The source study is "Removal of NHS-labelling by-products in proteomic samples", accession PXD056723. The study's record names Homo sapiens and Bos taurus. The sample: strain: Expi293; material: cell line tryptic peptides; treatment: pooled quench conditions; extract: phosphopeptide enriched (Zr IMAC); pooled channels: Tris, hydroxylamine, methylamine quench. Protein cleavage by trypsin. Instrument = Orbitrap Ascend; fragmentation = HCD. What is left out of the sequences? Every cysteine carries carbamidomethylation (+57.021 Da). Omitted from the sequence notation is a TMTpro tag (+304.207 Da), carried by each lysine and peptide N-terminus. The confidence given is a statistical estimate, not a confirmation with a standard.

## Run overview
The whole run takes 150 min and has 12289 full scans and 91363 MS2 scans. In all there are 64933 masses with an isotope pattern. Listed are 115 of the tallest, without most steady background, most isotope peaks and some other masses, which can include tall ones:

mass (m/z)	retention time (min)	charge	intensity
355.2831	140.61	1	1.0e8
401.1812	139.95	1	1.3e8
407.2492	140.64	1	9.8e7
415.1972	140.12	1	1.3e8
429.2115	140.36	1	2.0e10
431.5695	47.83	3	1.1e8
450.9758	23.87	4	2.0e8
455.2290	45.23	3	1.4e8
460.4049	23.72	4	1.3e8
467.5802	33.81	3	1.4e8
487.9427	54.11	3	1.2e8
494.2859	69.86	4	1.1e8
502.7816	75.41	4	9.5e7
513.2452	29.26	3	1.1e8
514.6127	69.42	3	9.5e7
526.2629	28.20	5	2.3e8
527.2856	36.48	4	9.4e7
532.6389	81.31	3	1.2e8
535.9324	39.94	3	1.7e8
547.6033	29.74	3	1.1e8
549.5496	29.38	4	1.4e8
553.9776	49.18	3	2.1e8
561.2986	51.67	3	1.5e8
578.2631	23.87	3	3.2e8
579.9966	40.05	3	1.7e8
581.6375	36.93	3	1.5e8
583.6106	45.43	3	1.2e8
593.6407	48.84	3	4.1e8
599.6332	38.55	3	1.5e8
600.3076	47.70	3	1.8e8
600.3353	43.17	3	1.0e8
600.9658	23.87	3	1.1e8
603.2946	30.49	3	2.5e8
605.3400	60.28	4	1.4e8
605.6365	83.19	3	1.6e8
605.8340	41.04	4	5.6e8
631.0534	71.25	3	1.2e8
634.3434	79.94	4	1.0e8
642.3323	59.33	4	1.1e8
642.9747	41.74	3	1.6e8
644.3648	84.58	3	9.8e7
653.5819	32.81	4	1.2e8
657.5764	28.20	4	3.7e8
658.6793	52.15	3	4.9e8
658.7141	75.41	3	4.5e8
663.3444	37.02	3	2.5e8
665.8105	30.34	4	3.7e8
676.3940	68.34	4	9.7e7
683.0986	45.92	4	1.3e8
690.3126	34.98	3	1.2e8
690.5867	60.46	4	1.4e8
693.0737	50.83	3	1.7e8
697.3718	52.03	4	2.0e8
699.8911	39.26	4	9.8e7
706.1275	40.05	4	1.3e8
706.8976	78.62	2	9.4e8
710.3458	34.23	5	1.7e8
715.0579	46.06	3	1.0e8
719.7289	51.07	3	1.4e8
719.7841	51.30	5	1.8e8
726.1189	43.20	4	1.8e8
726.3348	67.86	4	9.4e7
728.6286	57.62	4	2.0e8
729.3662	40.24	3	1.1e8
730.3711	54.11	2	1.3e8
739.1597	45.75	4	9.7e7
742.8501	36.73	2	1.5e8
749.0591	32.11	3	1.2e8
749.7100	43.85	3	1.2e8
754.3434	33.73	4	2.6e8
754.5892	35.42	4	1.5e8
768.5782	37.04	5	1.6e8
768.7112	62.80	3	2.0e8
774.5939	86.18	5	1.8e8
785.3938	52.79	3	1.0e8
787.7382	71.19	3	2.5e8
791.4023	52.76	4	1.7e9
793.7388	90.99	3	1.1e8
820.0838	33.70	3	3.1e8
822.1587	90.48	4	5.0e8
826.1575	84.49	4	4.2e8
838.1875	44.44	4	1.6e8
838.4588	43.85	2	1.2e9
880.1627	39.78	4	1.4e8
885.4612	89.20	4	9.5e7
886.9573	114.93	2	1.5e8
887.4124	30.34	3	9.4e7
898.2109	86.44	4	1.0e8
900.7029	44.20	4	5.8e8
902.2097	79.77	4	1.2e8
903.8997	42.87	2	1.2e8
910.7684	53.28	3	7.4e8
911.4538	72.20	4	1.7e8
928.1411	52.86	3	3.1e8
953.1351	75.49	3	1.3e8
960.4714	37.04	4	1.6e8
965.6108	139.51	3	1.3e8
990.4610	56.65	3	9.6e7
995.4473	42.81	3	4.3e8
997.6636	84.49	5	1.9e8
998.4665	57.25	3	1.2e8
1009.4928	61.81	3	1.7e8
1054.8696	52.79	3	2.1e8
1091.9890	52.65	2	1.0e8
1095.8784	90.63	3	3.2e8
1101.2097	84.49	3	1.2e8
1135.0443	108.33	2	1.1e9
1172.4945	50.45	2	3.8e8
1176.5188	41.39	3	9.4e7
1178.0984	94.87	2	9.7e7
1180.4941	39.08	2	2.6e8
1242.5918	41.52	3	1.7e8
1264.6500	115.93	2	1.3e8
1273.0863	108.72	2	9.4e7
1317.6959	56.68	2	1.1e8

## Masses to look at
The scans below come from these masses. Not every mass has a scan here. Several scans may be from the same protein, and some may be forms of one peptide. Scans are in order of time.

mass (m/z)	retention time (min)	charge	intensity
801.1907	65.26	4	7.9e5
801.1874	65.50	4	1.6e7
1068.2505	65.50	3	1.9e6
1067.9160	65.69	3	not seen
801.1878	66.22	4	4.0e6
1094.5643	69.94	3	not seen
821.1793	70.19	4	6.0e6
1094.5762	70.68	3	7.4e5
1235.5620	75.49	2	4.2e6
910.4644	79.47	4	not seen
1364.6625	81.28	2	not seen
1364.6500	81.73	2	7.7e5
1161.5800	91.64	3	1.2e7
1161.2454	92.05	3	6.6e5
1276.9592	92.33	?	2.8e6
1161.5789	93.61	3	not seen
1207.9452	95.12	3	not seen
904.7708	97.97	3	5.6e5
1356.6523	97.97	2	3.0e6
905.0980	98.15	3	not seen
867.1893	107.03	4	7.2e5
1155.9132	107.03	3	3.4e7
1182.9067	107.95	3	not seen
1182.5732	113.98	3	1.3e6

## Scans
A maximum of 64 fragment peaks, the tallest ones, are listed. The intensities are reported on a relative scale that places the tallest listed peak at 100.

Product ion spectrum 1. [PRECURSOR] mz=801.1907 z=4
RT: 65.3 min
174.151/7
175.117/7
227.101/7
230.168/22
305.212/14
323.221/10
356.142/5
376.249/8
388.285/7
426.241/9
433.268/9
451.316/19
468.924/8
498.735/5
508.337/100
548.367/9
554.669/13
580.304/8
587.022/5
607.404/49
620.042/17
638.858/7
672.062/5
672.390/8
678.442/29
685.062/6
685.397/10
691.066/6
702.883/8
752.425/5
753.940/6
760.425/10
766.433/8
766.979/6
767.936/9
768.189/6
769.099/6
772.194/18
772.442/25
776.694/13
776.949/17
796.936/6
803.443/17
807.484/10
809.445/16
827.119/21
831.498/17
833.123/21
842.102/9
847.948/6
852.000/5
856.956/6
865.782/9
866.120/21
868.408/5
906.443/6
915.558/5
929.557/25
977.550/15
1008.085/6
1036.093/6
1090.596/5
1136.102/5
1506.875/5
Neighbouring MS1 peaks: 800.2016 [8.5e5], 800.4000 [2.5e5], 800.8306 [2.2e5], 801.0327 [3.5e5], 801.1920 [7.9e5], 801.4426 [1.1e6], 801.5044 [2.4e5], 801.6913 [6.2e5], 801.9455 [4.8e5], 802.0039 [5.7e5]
Ions assigned:
451.316	y1
508.337	y2
607.404	y3
678.442	y4
807.484	y5
1090.596	y8
766.979	b5(2+)
831.498	b6(2+)
554.669	b6(3+)
587.022	b7(3+)
929.557	b8(2+)
620.042	b8(3+)
842.102	b14(3+)
865.782	b15(3+)
1036.093	b11-H3PO4(2+)
776.694	precursor-H3PO4(4+)
796.936	precursor-NH3(4+)
227.101	internal EP
356.142	internal EEP
305.212	cleaved tag
776.949	precursor-H3PO4(4+) 13C
866.120	b15(3+) 13C
Best match: KFSKEEPVSS[Phospho]GPEEAVGK
Certainty: low
Next best: KFSKEEPVS[Phospho]SGPEEAVGK [low]
Same sequence; the site is what is uncertain.
Source protein: Nucleolar protein 56 (NOP56, O00567)

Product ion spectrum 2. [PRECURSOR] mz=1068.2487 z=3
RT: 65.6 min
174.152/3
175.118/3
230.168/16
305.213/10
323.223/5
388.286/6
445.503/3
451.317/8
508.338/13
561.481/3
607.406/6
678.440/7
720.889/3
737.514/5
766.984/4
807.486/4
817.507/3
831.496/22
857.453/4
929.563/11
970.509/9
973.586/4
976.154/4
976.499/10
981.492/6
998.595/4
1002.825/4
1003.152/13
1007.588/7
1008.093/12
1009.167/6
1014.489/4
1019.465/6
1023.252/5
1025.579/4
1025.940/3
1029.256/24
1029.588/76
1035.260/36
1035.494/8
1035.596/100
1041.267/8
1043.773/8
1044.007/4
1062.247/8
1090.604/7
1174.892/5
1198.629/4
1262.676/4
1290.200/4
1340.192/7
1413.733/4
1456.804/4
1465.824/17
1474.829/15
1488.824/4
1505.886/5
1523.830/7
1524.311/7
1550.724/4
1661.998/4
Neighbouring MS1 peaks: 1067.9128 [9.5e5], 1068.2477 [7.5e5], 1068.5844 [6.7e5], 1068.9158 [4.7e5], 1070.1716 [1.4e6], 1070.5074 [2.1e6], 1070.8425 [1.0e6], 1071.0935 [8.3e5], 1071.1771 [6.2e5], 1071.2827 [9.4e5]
Ions assigned:
451.317	y1
508.338	y2
607.406	y3
678.440	y4
807.486	y5
1090.604	y8
737.514	b1
766.984	b5(2+)
1661.998	b6
831.496	b6(2+)
929.563	b8(2+)
1007.588	b10-H3PO4(2+)
1035.260	precursor-H3PO4(3+)
1062.247	precursor-NH3(3+)
305.213	cleaved tag
1008.093	b10-H3PO4(2+) 13C
1035.596	precursor-H3PO4(3+) 13C
Best match: KFSKEEPVSS[Phospho]GPEEAVGK via the M+1 peak
Certainty: moderate
Next best: KFSKEEPVS[Phospho]SGPEEAVGK via the M+1 peak [very low]
Same sequence; the site is what is uncertain.
Source protein: Nucleolar protein 56 (NOP56, O00567)

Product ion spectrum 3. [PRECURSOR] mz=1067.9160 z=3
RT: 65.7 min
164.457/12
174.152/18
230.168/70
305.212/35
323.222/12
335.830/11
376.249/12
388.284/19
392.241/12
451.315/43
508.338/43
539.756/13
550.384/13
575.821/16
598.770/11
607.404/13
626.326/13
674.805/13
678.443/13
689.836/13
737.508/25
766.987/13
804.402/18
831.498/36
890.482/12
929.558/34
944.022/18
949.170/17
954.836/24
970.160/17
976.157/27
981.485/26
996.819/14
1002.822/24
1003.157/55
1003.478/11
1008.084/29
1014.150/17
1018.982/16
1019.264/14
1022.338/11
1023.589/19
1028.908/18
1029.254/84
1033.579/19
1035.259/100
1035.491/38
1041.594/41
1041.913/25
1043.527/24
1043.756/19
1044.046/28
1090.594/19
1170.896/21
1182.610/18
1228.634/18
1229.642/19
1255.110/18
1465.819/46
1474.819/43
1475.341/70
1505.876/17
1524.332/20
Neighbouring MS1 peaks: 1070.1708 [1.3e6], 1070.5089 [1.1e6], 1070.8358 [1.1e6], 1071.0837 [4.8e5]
Ions assigned:
451.315	y1
508.338	y2
607.404	y3
678.443	y4
1033.579	y7
1090.594	y8
737.508	b1
831.498	b6(2+)
929.558	b8(2+)
1035.259	precursor-H3PO4(3+)
305.212	cleaved tag
Best match: KFSKEEPVSS[Phospho]GPEEAVGK
Certainty: low
Next best: KFSKEEPVS[Phospho]SGPEEAVGK [very low]
Same sequence; the site is what is uncertain.
Source protein: Nucleolar protein 56 (NOP56, O00567)

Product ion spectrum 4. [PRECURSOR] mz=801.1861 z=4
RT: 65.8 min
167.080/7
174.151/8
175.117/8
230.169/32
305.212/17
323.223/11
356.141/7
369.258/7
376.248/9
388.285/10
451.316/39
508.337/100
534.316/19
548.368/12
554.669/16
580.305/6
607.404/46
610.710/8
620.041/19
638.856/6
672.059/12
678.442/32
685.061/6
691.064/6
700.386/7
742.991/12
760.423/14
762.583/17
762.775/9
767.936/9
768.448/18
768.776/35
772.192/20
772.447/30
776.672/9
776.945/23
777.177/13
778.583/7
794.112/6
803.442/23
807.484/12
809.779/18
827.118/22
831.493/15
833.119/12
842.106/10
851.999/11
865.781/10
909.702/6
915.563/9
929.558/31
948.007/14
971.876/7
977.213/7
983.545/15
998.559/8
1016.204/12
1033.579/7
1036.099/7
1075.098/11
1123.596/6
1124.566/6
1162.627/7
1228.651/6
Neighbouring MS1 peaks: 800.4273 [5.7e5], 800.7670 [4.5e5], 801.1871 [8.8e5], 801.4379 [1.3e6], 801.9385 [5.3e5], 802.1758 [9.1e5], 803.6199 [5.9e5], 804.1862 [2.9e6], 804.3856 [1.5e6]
Ions assigned:
451.316	y1
508.337	y2
607.404	y3
678.442	y4
807.484	y5
1033.579	y7
369.258	b1(2+)
831.493	b6(2+)
554.669	b6(3+)
929.558	b8(2+)
620.041	b8(3+)
842.106	b14(3+)
865.781	b15(3+)
1036.099	b11-H3PO4(2+)
356.141	internal EEP
305.212	cleaved tag
Best match: KFSKEEPVS[Phospho]SGPEEAVGK
Certainty: low
Next best: KFSKEEPVSS[Phospho]GPEEAVGK [low]
Same sequence; the site is what is uncertain.
Source protein: Nucleolar protein 56 (NOP56, O00567)

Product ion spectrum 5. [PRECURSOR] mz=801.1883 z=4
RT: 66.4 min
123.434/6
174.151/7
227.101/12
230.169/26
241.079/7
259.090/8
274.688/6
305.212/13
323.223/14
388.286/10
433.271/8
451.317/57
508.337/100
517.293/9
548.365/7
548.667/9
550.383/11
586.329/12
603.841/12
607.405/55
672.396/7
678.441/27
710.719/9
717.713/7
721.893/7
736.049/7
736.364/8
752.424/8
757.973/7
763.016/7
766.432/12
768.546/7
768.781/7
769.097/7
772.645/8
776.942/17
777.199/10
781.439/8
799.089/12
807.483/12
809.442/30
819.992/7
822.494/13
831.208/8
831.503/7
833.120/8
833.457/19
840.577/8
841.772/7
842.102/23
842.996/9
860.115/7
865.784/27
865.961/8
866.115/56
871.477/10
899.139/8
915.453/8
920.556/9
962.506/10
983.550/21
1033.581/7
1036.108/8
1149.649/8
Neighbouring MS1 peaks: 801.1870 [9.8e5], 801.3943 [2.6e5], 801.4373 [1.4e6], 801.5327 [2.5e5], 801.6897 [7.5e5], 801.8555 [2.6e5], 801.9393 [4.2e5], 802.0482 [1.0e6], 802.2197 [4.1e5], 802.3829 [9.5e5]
Ions assigned:
451.317	y1
508.337	y2
607.405	y3
678.441	y4
807.483	y5
1033.581	y7
517.293	y7(2+)
871.477	b6(2+)
799.089	b13(3+)
842.102	b14(3+)
865.784	b15(3+)
721.893	y12-H2O(2+)
757.973	b5-H3PO4(2+)
822.494	b6-H3PO4(2+)
920.556	b8-H3PO4(2+)
227.101	internal EP
241.079	internal EE-H2O
259.090	internal EE
305.212	cleaved tag
866.115	b15(3+) 13C
Best match: KFS[Phospho]KEEPVSSGPEEAVGK
Certainty: very high
Source protein: Nucleolar protein 56 (NOP56, O00567)

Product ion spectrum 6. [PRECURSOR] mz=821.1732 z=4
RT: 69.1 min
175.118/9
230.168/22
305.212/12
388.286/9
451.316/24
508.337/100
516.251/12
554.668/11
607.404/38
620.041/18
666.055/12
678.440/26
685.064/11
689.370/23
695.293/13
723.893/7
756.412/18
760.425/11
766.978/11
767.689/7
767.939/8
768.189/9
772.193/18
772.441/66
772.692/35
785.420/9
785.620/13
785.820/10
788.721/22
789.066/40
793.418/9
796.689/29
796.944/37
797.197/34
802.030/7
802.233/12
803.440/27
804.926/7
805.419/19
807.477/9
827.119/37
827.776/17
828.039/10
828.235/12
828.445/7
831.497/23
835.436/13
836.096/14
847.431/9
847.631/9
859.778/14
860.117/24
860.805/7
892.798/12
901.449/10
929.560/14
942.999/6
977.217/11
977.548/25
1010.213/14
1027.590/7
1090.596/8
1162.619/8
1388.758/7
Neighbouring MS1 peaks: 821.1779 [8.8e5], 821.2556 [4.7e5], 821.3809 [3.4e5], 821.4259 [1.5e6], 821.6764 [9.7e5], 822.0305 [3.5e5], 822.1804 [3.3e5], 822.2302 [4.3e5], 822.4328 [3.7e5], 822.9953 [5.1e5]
Against scan 5, this peptide measures about 79.94 Da heavier. Recurring here: scan 5's y1, y2, y3, y4 and y5.
Ions assigned:
451.316	y1
508.337	y2
607.404	y3
678.440	y4
807.477	y5
1090.596	y8
766.978	b5(2+)
831.497	b6(2+)
554.668	b6(3+)
929.560	b8(2+)
620.041	b8(3+)
796.689	precursor-H3PO4(4+)
305.212	cleaved tag
796.944	precursor-H3PO4(4+) 13C
797.197	precursor-H3PO4(4+) 13C2
Best match: KFSKEEPVS[Phospho]S[Phospho]GPEEAVGK
Certainty: very high
Source protein: Nucleolar protein 56 (NOP56, O00567)

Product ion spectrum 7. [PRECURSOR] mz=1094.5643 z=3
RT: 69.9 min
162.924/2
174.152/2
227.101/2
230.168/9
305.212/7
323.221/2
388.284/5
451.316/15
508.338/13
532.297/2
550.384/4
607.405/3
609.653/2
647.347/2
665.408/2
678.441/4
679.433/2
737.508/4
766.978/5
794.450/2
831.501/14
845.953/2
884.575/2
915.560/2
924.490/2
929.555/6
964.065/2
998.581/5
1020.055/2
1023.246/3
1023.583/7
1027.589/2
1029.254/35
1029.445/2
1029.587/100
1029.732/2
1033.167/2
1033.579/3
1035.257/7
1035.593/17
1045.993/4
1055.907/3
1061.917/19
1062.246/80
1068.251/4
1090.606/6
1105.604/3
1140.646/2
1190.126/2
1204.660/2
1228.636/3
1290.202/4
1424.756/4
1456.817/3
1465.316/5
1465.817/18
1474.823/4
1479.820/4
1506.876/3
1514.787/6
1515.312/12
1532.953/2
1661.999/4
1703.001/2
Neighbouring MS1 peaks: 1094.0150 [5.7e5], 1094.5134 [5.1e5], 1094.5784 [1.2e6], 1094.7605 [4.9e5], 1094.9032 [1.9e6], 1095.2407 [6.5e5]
The same neutral mass as scan 6, at another charge. Recurring here: that scan's b5(2+), b6(2+), b8(2+), y1, y2, y3, y4 and y8.
Ions assigned:
451.316	y1
508.338	y2
607.405	y3
678.441	y4
1033.579	y7
1090.606	y8
737.508	b1
884.575	b2
1532.953	b5
766.978	b5(2+)
1661.999	b6
831.501	b6(2+)
929.555	b8(2+)
964.065	b9-H3PO4(2+)
1061.917	precursor-H3PO4(3+)
305.212	cleaved tag
Best match: KFSKEEPVS[Phospho]S[Phospho]GPEEAVGK
Certainty: very high
Source protein: Nucleolar protein 56 (NOP56, O00567)

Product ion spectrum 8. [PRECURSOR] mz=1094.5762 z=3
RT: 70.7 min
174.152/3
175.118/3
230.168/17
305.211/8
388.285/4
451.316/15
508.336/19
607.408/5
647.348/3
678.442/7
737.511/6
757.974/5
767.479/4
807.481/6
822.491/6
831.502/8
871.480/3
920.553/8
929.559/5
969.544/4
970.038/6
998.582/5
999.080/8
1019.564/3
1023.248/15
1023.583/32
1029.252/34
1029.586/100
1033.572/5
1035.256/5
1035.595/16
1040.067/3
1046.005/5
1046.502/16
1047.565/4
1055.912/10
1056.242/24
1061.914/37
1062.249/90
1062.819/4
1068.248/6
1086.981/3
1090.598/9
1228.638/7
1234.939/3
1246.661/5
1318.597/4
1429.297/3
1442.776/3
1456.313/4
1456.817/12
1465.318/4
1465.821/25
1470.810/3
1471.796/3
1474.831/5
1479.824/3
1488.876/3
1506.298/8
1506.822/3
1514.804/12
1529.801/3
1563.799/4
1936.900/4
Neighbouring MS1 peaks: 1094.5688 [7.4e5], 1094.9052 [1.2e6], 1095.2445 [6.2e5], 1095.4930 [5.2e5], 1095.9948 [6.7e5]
Same precursor as scan 7. A modification may sit on another residue here, which would move the fragments between the two sites. The peaks in common include scan 7's b1, y1, y2, y3, y4, y7 and y8.
Ions assigned:
451.316	y1
508.336	y2
607.408	y3
678.442	y4
807.481	y5
1033.572	y7
1090.598	y8
737.511	b1
871.480	b6(2+)
969.544	b8(2+)
1246.661	y10-H3PO4
1442.776	y12-H3PO4
757.974	b5-H3PO4(2+)
822.491	b6-H3PO4(2+)
920.553	b8-H3PO4(2+)
1047.565	b10-H3PO4(2+)
1023.583	a3
1061.914	precursor-H3PO4(3+)
305.211	cleaved tag
970.038	b8(2+) 13C
1062.249	precursor-H3PO4(3+) 13C
Best match: KFS[Phospho]KEEPVSS[Phospho]GPEEAVGK
Certainty: moderate
Next best: KFS[Phospho]KEEPVS[Phospho]SGPEEAVGK [very low]
Same sequence; the site is what is uncertain.
Source protein: Nucleolar protein 56 (NOP56, O00567)

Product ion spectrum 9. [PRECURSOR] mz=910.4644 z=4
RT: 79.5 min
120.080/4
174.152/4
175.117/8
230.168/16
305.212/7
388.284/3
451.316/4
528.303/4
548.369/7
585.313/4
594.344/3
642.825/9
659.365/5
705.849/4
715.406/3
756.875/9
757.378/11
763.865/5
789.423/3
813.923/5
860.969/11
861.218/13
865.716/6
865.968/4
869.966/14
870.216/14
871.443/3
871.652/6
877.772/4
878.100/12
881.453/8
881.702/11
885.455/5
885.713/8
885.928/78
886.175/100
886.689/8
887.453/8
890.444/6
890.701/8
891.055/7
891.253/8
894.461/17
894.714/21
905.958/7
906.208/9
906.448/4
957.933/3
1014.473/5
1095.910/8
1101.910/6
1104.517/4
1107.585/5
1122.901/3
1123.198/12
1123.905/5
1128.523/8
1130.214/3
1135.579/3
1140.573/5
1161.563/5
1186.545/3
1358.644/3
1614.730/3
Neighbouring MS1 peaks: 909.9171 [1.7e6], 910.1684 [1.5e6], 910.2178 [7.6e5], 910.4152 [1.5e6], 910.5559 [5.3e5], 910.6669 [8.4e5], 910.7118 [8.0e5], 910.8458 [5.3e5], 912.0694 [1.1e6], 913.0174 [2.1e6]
Ions assigned: none
Best match: unassigned

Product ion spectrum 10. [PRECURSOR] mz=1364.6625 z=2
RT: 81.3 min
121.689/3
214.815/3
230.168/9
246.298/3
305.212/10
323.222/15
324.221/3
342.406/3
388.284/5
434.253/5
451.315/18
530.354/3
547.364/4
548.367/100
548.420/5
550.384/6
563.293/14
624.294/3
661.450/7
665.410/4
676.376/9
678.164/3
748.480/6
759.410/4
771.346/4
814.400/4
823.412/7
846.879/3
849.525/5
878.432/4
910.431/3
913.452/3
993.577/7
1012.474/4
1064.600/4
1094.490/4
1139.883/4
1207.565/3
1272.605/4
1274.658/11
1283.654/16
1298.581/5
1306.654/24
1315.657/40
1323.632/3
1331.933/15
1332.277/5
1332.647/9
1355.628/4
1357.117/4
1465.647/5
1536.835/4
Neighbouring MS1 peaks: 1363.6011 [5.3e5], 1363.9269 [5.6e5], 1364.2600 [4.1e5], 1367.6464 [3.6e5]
Ions assigned:
451.315	y1
548.367	y2
661.450	y3
748.480	y4
849.525	y5
993.577	y7
1536.835	y12
434.253	b1
563.293	b2
676.376	b3
823.412	b4
530.354	y2-H2O
759.410	b4-CH4SO
1094.490	b7-H3PO4
1207.565	b8-H3PO4
1465.647	b10-H3PO4
1315.657	precursor-H3PO4(2+)
1332.647	precursor-CH4SO(2+)
1355.628	precursor-H2O(2+)
305.212	cleaved tag
Best match: EELM[Oxidation]SS[Phospho]DLEETAGSTSIPK
Certainty: moderate
Next best: EELM[Oxidation]S[Phospho]SDLEETAGSTSIPK [very low]
Same sequence; the site is what is uncertain.
Source protein: Nucleolar protein 56 (NOP56, O00567)

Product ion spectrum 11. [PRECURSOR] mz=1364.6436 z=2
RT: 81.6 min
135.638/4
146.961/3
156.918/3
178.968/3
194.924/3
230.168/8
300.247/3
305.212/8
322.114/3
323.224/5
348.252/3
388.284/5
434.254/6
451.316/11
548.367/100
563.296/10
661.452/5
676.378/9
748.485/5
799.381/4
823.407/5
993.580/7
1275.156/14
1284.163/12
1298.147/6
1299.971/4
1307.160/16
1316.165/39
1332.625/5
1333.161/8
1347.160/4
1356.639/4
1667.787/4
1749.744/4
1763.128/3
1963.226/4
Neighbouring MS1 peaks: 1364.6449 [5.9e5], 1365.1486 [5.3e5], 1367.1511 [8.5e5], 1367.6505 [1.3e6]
Ions assigned:
451.316	y1
548.367	y2
661.452	y3
748.485	y4
993.580	y7
434.254	b1
563.296	b2
676.378	b3
823.407	b4
305.212	cleaved tag
Best match: EELM[Oxidation]SS[Phospho]DLEETAGSTSIPK
Certainty: low
Next best: EELM[Oxidation]S[Phospho]SDLEETAGSTSIPK [very low]; EELM[Oxidation]SSDLEET[Phospho]AGSTSIPK [very low]
Same sequence; the site is what is uncertain.
Source protein: Nucleolar protein 56 (NOP56, O00567)

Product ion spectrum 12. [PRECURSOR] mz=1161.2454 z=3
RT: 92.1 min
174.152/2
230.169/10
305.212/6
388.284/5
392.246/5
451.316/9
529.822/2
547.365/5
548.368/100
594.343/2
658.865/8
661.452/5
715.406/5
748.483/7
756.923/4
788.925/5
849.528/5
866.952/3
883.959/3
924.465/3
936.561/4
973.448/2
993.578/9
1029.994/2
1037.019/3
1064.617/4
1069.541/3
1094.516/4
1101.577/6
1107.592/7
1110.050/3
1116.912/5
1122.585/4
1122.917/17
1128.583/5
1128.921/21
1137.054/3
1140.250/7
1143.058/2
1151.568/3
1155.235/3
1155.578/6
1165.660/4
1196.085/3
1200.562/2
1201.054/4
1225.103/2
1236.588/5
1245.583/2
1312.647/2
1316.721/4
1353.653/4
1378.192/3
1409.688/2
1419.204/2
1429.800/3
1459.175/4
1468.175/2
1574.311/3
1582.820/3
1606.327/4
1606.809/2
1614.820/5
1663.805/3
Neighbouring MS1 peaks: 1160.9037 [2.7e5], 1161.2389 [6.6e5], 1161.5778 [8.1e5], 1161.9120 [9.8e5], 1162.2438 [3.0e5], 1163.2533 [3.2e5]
Ions assigned:
451.316	y1
548.368	y2
661.452	y3
748.483	y4
849.528	y5
936.561	y6
993.578	y7
1064.617	y8
1165.660	y9
392.246	b1
529.822	b4(2+)
594.343	b5(2+)
1316.721	b6
658.865	b6(2+)
1429.800	b7
715.406	b7(2+)
788.925	b8(2+)
973.448	b11(2+)
1029.994	b12(2+)
1094.516	b13(2+)
866.952	b10-H3PO4(2+)
924.465	b11-H3PO4(2+)
1110.050	b14-H3PO4(2+)
1200.562	b15-H2O(2+)
1201.054	b15-NH3(2+)
1196.085	b16-H3PO4(2+)
1459.175	b21-NH3(2+)
1128.583	precursor-H3PO4(3+)
1155.235	precursor-H2O(3+)
1155.578	precursor-NH3(3+)
305.212	cleaved tag
Best match: SFSKEELM[Oxidation]SS[Phospho]DLEETAGSTSIPK
Certainty: low
Next best: SFSKEELM[Oxidation]S[Phospho]SDLEETAGSTSIPK [low]
Same sequence; the site is what is uncertain.
Source protein: Nucleolar protein 56 (NOP56, O00567)

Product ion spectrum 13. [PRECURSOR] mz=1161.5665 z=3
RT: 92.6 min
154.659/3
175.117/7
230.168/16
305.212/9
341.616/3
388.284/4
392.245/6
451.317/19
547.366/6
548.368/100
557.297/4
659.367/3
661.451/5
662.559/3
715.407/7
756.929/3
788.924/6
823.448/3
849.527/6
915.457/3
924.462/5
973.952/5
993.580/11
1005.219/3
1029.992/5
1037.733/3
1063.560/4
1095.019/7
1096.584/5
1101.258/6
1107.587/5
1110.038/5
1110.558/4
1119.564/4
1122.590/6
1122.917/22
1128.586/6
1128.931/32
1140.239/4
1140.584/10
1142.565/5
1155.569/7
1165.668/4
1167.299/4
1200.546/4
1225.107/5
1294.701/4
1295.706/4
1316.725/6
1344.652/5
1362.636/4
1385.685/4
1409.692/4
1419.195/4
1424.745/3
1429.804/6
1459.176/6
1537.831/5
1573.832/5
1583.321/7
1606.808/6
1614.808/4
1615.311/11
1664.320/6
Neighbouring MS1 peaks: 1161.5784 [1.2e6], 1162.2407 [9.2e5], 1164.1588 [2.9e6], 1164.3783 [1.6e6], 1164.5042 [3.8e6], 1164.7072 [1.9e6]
Ions assigned:
451.317	y1
548.368	y2
661.451	y3
849.527	y5
993.580	y7
1165.668	y9
1294.701	y10
392.245	b1
1316.725	b6
1429.804	b7
715.407	b7(2+)
788.924	b8(2+)
1029.992	b12(2+)
924.462	b11-H3PO4(2+)
1110.038	b14-H3PO4(2+)
1200.546	b15-H2O(2+)
1459.176	b21-NH3(2+)
1128.586	precursor-H3PO4(3+)
1155.569	precursor-NH3(3+)
305.212	cleaved tag
1295.706	y10 13C
Best match: SFSKEELM[Oxidation]S[Phospho]SDLEETAGSTSIPK via the M+1 peak
Certainty: low
Next best: SFSKEELM[Oxidation]SS[Phospho]DLEETAGSTSIPK via the M+1 peak [low]
Same sequence; the site is what is uncertain.
Source protein: Nucleolar protein 56 (NOP56, O00567)

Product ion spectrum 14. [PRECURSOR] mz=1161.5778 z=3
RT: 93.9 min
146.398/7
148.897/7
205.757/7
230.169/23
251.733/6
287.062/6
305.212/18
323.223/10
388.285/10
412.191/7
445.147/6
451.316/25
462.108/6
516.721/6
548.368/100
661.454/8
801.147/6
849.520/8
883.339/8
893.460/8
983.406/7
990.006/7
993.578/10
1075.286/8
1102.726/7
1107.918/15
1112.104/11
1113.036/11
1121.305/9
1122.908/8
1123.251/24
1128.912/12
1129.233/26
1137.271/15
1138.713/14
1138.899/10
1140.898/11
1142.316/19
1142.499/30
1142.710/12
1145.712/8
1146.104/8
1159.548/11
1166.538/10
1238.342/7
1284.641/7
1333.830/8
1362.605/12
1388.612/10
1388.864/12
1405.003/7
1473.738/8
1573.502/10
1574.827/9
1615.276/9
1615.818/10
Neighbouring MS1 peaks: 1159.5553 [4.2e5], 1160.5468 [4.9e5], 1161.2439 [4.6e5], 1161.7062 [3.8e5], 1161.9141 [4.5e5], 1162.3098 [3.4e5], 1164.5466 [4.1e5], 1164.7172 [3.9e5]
Ions assigned:
451.316	y1
548.368	y2
661.454	y3
849.520	y5
993.578	y7
990.006	b12(2+)
305.212	cleaved tag
Best match: SFSKEELM[Oxidation]SSDLEET[Phospho]AGSTSIPK via the M+1 peak
Certainty: low
Next best: SFSKEELM[Oxidation]SS[Phospho]DLEETAGSTSIPK via the M+1 peak [very low]; SFSKEELM[Oxidation]S[Phospho]SDLEETAGSTSIPK via the M+1 peak [very low]; SFSKEELM[Oxidation]SSDLEETAGS[Phospho]TSIPK via the M+1 peak [very low]
Same sequence; the site is what is uncertain.
Source protein: Nucleolar protein 56 (NOP56, O00567), if the peptide is right

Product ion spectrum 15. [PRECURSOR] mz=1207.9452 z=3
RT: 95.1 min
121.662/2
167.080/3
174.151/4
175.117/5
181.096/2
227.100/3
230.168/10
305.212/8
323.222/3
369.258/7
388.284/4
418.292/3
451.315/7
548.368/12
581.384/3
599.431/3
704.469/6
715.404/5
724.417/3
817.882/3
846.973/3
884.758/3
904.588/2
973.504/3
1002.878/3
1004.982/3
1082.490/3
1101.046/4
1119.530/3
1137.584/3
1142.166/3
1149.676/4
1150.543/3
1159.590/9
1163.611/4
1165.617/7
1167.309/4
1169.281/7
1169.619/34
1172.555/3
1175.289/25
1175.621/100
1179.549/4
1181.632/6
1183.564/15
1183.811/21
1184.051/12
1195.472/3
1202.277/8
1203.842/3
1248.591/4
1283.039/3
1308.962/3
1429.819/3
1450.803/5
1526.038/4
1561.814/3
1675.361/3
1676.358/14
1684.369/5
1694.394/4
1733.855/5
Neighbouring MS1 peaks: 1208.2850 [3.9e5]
Ions assigned:
175.117	y1
704.469	y3
904.588	y5
1149.676	y8
1450.803	y11
846.973	y13(2+)
1429.819	b7
715.404	b7(2+)
1561.814	y12-H2O
1675.361	b23-H3PO4(2+)
1175.289	precursor-H3PO4(3+)
1202.277	precursor-NH3(3+)
305.212	cleaved tag
1175.621	precursor-H3PO4(3+) 13C
Best match: SFSKEELMS[Phospho]SDLEETAGSTSIPKR
Certainty: low
Next best: SFSKEELMSS[Phospho]DLEETAGSTSIPKR [low]
Same sequence; the site is what is uncertain.
Source protein: Nucleolar protein 56 (NOP56, O00567)

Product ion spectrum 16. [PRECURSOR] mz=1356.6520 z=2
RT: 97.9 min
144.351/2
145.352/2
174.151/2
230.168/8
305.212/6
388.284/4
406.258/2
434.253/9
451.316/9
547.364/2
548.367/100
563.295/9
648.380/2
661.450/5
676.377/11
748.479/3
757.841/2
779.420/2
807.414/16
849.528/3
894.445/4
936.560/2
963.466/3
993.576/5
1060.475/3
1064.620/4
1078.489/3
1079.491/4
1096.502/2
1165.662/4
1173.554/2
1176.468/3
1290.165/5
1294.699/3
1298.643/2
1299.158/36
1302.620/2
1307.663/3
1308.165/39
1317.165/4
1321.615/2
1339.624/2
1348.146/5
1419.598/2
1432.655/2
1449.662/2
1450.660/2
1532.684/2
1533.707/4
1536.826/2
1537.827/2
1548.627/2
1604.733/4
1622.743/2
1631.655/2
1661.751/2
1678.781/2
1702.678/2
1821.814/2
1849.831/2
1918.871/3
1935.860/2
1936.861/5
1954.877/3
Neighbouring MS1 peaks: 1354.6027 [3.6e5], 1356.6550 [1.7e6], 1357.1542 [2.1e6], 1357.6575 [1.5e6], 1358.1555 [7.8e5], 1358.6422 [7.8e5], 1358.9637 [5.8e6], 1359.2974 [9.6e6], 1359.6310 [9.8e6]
Ions assigned:
451.316	y1
548.367	y2
661.450	y3
748.479	y4
849.528	y5
936.560	y6
993.576	y7
1064.620	y8
1165.662	y9
1294.699	y10
1536.826	y12
434.253	b1
563.295	b2
676.377	b3
807.414	b4
894.445	b5
1176.468	b7
963.466	b6-H3PO4
1078.489	b7-H3PO4
1449.662	b10-H3PO4
1678.781	b13-H3PO4
406.258	a1
648.380	a3
779.420	a4
1307.663	precursor-H3PO4(2+)
1348.146	precursor-NH3(2+)
305.212	cleaved tag
1079.491	b7-H3PO4 13C
1450.660	b10-H3PO4 13C
1537.827	y12 13C
Best match: EELMSS[Phospho]DLEETAGSTSIPK
Certainty: high
Source protein: Nucleolar protein 56 (NOP56, O00567)

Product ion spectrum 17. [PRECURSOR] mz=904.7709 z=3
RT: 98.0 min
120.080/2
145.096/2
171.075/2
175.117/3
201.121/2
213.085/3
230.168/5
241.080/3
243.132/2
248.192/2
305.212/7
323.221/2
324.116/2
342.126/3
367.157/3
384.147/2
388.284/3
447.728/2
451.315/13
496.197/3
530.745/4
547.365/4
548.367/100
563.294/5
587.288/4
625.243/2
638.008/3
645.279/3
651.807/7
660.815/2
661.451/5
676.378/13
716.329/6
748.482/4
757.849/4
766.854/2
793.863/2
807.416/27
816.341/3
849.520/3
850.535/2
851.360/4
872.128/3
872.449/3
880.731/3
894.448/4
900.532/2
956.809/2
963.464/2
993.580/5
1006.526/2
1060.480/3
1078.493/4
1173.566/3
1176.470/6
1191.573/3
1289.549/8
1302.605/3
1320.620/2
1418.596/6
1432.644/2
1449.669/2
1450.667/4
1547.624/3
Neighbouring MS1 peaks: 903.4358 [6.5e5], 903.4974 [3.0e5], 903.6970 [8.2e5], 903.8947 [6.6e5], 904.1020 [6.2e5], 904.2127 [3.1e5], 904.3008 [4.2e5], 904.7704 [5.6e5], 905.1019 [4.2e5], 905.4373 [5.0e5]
The same neutral mass as scan 16, in a different charge state and at about the same time. Recurring here: scan 16's b5, b7, y1, y2, y3, y4, y5 and y7.
Ions assigned:
451.315	y1
548.367	y2
661.451	y3
748.482	y4
849.520	y5
993.580	y7
563.294	b2
676.378	b3
807.416	b4
894.448	b5
1176.470	b7
1289.549	b8
1418.596	b9
1547.624	b10
963.464	b6-H3PO4
1078.493	b7-H3PO4
1191.573	b8-H3PO4
1320.620	b9-H3PO4
1449.669	b10-H3PO4
201.121	internal SI
243.132	internal EL
305.212	cleaved tag
1450.667	b10-H3PO4 13C
Best match: EELMSS[Phospho]DLEETAGSTSIPK
Certainty: very high
Source protein: Nucleolar protein 56 (NOP56, O00567)

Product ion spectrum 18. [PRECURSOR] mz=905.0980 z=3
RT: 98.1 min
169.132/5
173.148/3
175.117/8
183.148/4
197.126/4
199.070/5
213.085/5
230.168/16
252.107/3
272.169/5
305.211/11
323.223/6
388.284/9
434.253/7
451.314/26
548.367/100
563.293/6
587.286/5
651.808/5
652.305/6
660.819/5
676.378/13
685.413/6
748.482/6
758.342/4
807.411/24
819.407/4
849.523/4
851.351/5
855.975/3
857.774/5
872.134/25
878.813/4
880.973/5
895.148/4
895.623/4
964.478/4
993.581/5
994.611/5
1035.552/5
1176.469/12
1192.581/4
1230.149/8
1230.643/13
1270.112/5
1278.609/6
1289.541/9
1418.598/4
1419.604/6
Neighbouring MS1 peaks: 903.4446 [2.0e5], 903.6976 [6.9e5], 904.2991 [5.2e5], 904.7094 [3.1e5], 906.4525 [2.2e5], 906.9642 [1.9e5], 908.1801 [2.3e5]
Ions assigned:
451.314	y1
548.367	y2
748.482	y4
849.523	y5
993.581	y7
434.253	b1
563.293	b2
676.378	b3
807.411	b4
1176.469	b7
1289.541	b8
1418.598	b9
305.211	cleaved tag
1419.604	b9 13C
Best match: EELMS[Phospho]SDLEETAGSTSIPK via the M+1 peak
Certainty: low
Next best: EELMSS[Phospho]DLEETAGSTSIPK via the M+1 peak [low]
Same sequence; the site is what is uncertain.
Source protein: Nucleolar protein 56 (NOP56, O00567)

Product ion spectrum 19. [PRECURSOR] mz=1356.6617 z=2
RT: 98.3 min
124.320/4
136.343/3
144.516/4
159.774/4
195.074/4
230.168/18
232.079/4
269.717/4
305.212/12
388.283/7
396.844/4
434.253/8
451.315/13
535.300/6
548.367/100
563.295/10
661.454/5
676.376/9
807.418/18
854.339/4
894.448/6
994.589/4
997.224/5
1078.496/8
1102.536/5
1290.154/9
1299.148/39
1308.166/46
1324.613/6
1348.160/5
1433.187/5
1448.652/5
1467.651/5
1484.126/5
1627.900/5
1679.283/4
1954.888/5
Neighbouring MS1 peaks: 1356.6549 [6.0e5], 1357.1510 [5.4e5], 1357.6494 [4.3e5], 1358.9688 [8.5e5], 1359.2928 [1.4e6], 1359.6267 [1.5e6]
Ions assigned:
451.315	y1
548.367	y2
661.454	y3
434.253	b1
563.295	b2
676.376	b3
807.418	b4
894.448	b5
1078.496	b7-H2O
535.300	a2
305.212	cleaved tag
Best match: EELMSSDLEETAGSTS[Phospho]IPK
Certainty: very low
Next best: EELMSSDLEETAGS[Phospho]TSIPK [very low]; EELMSS[Phospho]DLEETAGSTSIPK [very low]; EELMSSDLEETAGST[Phospho]SIPK [very low]
Same sequence; the site is what is uncertain.
Source protein: Nucleolar protein 56 (NOP56, O00567)

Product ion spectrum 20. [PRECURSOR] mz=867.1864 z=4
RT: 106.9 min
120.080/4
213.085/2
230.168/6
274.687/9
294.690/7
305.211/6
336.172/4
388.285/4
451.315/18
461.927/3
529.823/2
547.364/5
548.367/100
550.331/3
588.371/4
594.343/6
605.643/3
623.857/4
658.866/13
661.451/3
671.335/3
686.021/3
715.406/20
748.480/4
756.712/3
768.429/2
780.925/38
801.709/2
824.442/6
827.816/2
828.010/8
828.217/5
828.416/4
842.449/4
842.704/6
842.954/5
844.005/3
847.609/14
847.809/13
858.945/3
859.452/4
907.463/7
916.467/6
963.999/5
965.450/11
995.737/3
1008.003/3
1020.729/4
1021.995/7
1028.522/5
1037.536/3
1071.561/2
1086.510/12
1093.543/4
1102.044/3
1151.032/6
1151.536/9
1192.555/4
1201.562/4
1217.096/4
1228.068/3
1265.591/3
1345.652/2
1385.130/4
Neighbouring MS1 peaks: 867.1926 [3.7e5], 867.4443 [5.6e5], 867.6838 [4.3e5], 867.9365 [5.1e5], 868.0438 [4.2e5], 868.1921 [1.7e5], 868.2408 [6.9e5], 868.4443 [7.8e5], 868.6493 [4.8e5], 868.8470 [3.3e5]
Relative to scan 17, this peptide measures about 753.43 Da heavier. The peaks in common include scan 17's y1, y2, y3 and y4.
Ions assigned:
451.315	y1
548.367	y2
274.687	y2(2+)
661.451	y3
748.480	y4
529.823	b4(2+)
594.343	b5(2+)
658.866	b6(2+)
715.406	b7(2+)
780.925	b8(2+)
824.442	b9(2+)
965.450	b11(2+)
1021.995	b12(2+)
1086.510	b13(2+)
1151.032	b14(2+)
1201.562	b15(2+)
1265.591	b17(2+)
858.945	b10-H3PO4(2+)
916.467	b11-H3PO4(2+)
1037.536	b13-H3PO4(2+)
1102.044	b14-H3PO4(2+)
1192.555	b15-H2O(2+)
1228.068	b16-H2O(2+)
120.080	imm. F
305.211	cleaved tag
859.452	b10-H3PO4(2+) 13C
1151.536	b14(2+) 13C
Best match: SFSKEELMSS[Phospho]DLEETAGSTSIPK
Certainty: high
Next best: SFSKEELMS[Phospho]SDLEETAGSTSIPK [very low]
Same sequence; the site is what is uncertain.
Source protein: Nucleolar protein 56 (NOP56, O00567)

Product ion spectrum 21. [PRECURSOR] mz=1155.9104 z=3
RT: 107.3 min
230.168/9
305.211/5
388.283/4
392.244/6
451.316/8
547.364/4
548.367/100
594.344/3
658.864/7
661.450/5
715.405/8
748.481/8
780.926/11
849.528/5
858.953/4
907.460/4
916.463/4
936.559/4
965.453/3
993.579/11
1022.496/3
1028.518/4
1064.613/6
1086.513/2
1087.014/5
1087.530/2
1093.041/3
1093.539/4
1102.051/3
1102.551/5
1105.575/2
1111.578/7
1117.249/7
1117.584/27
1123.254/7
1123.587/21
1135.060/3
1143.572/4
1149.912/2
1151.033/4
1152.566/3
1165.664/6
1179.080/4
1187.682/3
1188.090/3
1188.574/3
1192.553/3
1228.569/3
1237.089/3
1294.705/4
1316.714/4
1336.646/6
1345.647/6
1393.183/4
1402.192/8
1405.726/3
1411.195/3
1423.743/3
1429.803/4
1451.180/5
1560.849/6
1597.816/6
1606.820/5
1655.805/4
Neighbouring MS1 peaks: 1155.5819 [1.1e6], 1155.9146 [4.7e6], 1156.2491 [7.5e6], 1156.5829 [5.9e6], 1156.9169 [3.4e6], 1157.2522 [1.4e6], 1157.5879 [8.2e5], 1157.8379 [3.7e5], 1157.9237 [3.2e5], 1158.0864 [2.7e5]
Same neutral mass as scan 20, in a different charge state and at about the same time. The peaks in common include scan 20's b8(2+), b11(2+), b13(2+), b14(2+), y1, y2, y3 and y4.
Ions assigned:
451.316	y1
548.367	y2
661.450	y3
748.481	y4
849.528	y5
936.559	y6
993.579	y7
1064.613	y8
1165.664	y9
1294.705	y10
1423.743	y11
392.244	b1
1187.682	b5
594.344	b5(2+)
1316.714	b6
658.864	b6(2+)
1429.803	b7
715.405	b7(2+)
1560.849	b8
780.926	b8(2+)
965.453	b11(2+)
1086.513	b13(2+)
1151.033	b14(2+)
1405.726	y11-H2O
858.953	b10-H3PO4(2+)
916.463	b11-H3PO4(2+)
1102.051	b14-H3PO4(2+)
1152.566	b15-H3PO4(2+)
1192.553	b15-H2O(2+)
1188.090	b16-H3PO4(2+)
1228.569	b16-NH3(2+)
1451.180	b21-NH3(2+)
1123.254	precursor-H3PO4(3+)
1149.912	precursor-H2O(3+)
305.211	cleaved tag
1087.014	b13(2+) 13C
1102.551	b14-H3PO4(2+) 13C
1123.587	precursor-H3PO4(3+) 13C
Best match: SFSKEELMSS[Phospho]DLEETAGSTSIPK
Certainty: low
Next best: SFSKEELMS[Phospho]SDLEETAGSTSIPK [low]
Same sequence; the site is what is uncertain.
Source protein: Nucleolar protein 56 (NOP56, O00567)

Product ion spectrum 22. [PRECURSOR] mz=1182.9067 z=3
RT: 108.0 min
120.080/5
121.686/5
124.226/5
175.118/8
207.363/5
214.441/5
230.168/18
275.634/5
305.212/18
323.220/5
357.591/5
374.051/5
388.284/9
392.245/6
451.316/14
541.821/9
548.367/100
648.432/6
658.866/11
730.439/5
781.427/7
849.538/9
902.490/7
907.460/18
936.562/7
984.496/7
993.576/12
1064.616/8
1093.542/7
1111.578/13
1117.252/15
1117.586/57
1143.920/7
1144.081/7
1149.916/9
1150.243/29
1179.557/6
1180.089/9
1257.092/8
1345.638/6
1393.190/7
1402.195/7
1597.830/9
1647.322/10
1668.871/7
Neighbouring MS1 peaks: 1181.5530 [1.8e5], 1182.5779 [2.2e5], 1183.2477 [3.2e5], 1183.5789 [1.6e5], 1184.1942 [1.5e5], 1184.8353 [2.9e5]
Ions assigned:
451.316	y1
548.367	y2
849.538	y5
936.562	y6
993.576	y7
1064.616	y8
392.245	b1
658.866	b6(2+)
1149.916	precursor-H3PO4(3+)
120.080	imm. F
305.212	cleaved tag
1150.243	precursor-H3PO4(3+) 13C
Best match: SFSKEELMS[Phospho]S[Phospho]DLEETAGSTSIPK via the M+1 peak
Certainty: low
Next best: SFSKEELMSS[Phospho]DLEET[Phospho]AGSTSIPK via the M+1 peak [very low]; SFSKEELMS[Phospho]SDLEET[Phospho]AGSTSIPK via the M+1 peak [very low]
Same sequence; the site is what is uncertain.
Source protein: Nucleolar protein 56 (NOP56, O00567), if the peptide is right

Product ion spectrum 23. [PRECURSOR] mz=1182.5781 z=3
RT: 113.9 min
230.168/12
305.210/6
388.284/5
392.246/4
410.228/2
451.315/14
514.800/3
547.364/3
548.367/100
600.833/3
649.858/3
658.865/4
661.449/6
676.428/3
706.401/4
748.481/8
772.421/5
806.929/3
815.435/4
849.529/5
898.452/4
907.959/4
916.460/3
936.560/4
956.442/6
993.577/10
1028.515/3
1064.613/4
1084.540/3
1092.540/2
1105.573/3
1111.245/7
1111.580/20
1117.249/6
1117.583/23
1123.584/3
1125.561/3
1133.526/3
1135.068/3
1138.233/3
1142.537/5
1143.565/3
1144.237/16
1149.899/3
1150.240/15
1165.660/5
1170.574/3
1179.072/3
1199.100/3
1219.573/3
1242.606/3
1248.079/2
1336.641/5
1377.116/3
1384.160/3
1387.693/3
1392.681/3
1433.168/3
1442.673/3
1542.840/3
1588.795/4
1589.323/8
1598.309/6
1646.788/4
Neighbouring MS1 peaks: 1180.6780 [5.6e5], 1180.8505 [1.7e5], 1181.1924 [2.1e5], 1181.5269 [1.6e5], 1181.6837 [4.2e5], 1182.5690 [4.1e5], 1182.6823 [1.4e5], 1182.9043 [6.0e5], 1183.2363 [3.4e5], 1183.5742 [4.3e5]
Compared with scan 20, the neutral mass is about 80.00 Da heavier. The peaks in common include scan 20's y1, y2, y3 and y4.
Ions assigned:
451.315	y1
548.367	y2
661.449	y3
748.481	y4
849.529	y5
936.560	y6
993.577	y7
1064.613	y8
1165.660	y9
392.246	b1
649.858	b6-H3PO4(2+)
706.401	b7-H3PO4(2+)
1542.840	b8-H3PO4
815.435	b9-H3PO4(2+)
956.442	b11-H3PO4(2+)
1149.899	precursor-H3PO4(3+)
305.210	cleaved tag
Best match: SFS[Phospho]KEELMSS[Phospho]DLEETAGSTSIPK
Certainty: moderate
Next best: SFS[Phospho]KEELMS[Phospho]SDLEETAGSTSIPK [very low]; SFSKEELMS[Phospho]S[Phospho]DLEETAGSTSIPK [very low]; S[Phospho]FSKEELMSS[Phospho]DLEETAGSTSIPK [very low]
Same sequence; the site is what is uncertain.
Source protein: Nucleolar protein 56 (NOP56, O00567)

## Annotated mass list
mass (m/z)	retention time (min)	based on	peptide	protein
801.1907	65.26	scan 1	KFSKEEPVSS[Phospho]GPEEAVGK (site uncertain)	NOP56
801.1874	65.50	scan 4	KFSKEEPVS[Phospho]SGPEEAVGK (site uncertain)	NOP56
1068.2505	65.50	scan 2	KFSKEEPVSS[Phospho]GPEEAVGK via the M+1 peak (site uncertain)	NOP56
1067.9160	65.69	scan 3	KFSKEEPVSS[Phospho]GPEEAVGK (site uncertain)	NOP56
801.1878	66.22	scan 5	KFS[Phospho]KEEPVSSGPEEAVGK	NOP56
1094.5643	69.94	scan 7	KFSKEEPVS[Phospho]S[Phospho]GPEEAVGK	NOP56
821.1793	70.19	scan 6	KFSKEEPVS[Phospho]S[Phospho]GPEEAVGK	NOP56
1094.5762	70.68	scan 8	KFS[Phospho]KEEPVSS[Phospho]GPEEAVGK (site uncertain)	NOP56
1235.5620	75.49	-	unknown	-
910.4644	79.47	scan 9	unknown	-
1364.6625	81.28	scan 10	EELM[Oxidation]SS[Phospho]DLEETAGSTSIPK (site uncertain)	NOP56
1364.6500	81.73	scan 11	EELM[Oxidation]SS[Phospho]DLEETAGSTSIPK (site uncertain)	NOP56
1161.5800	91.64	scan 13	SFSKEELM[Oxidation]S[Phospho]SDLEETAGSTSIPK via the M+1 peak (site uncertain)	NOP56
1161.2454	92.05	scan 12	SFSKEELM[Oxidation]SS[Phospho]DLEETAGSTSIPK (site uncertain)	NOP56
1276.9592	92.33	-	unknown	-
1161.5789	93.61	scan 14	SFSKEELM[Oxidation]SSDLEET[Phospho]AGSTSIPK via the M+1 peak (only a guess)	NOP56, if the peptide is right
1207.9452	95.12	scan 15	SFSKEELMS[Phospho]SDLEETAGSTSIPKR (site uncertain)	NOP56
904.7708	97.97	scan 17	EELMSS[Phospho]DLEETAGSTSIPK	NOP56
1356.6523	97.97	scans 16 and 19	EELMSS[Phospho]DLEETAGSTSIPK	NOP56
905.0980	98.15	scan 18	EELMS[Phospho]SDLEETAGSTSIPK via the M+1 peak (site uncertain)	NOP56
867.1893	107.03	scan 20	SFSKEELMSS[Phospho]DLEETAGSTSIPK (site uncertain)	NOP56
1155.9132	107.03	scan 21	SFSKEELMSS[Phospho]DLEETAGSTSIPK (site uncertain)	NOP56
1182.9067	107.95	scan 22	SFSKEELMS[Phospho]S[Phospho]DLEETAGSTSIPK via the M+1 peak (only a guess)	NOP56, if the peptide is right
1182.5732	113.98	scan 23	SFS[Phospho]KEELMSS[Phospho]DLEETAGSTSIPK (site uncertain)	NOP56

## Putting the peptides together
- Scans 1, 2, 3, 4, 5, 6, 7, 8, 10, 11, 12, 13, 15, 16, 17, 18, 19, 20, 21 and 23: 4 peptides of Nucleolar protein 56 (NOP56, O00567). These scans cover residues 511-534 and 561-578 of its 594 residues. Scans 14 and 22 may belong here too.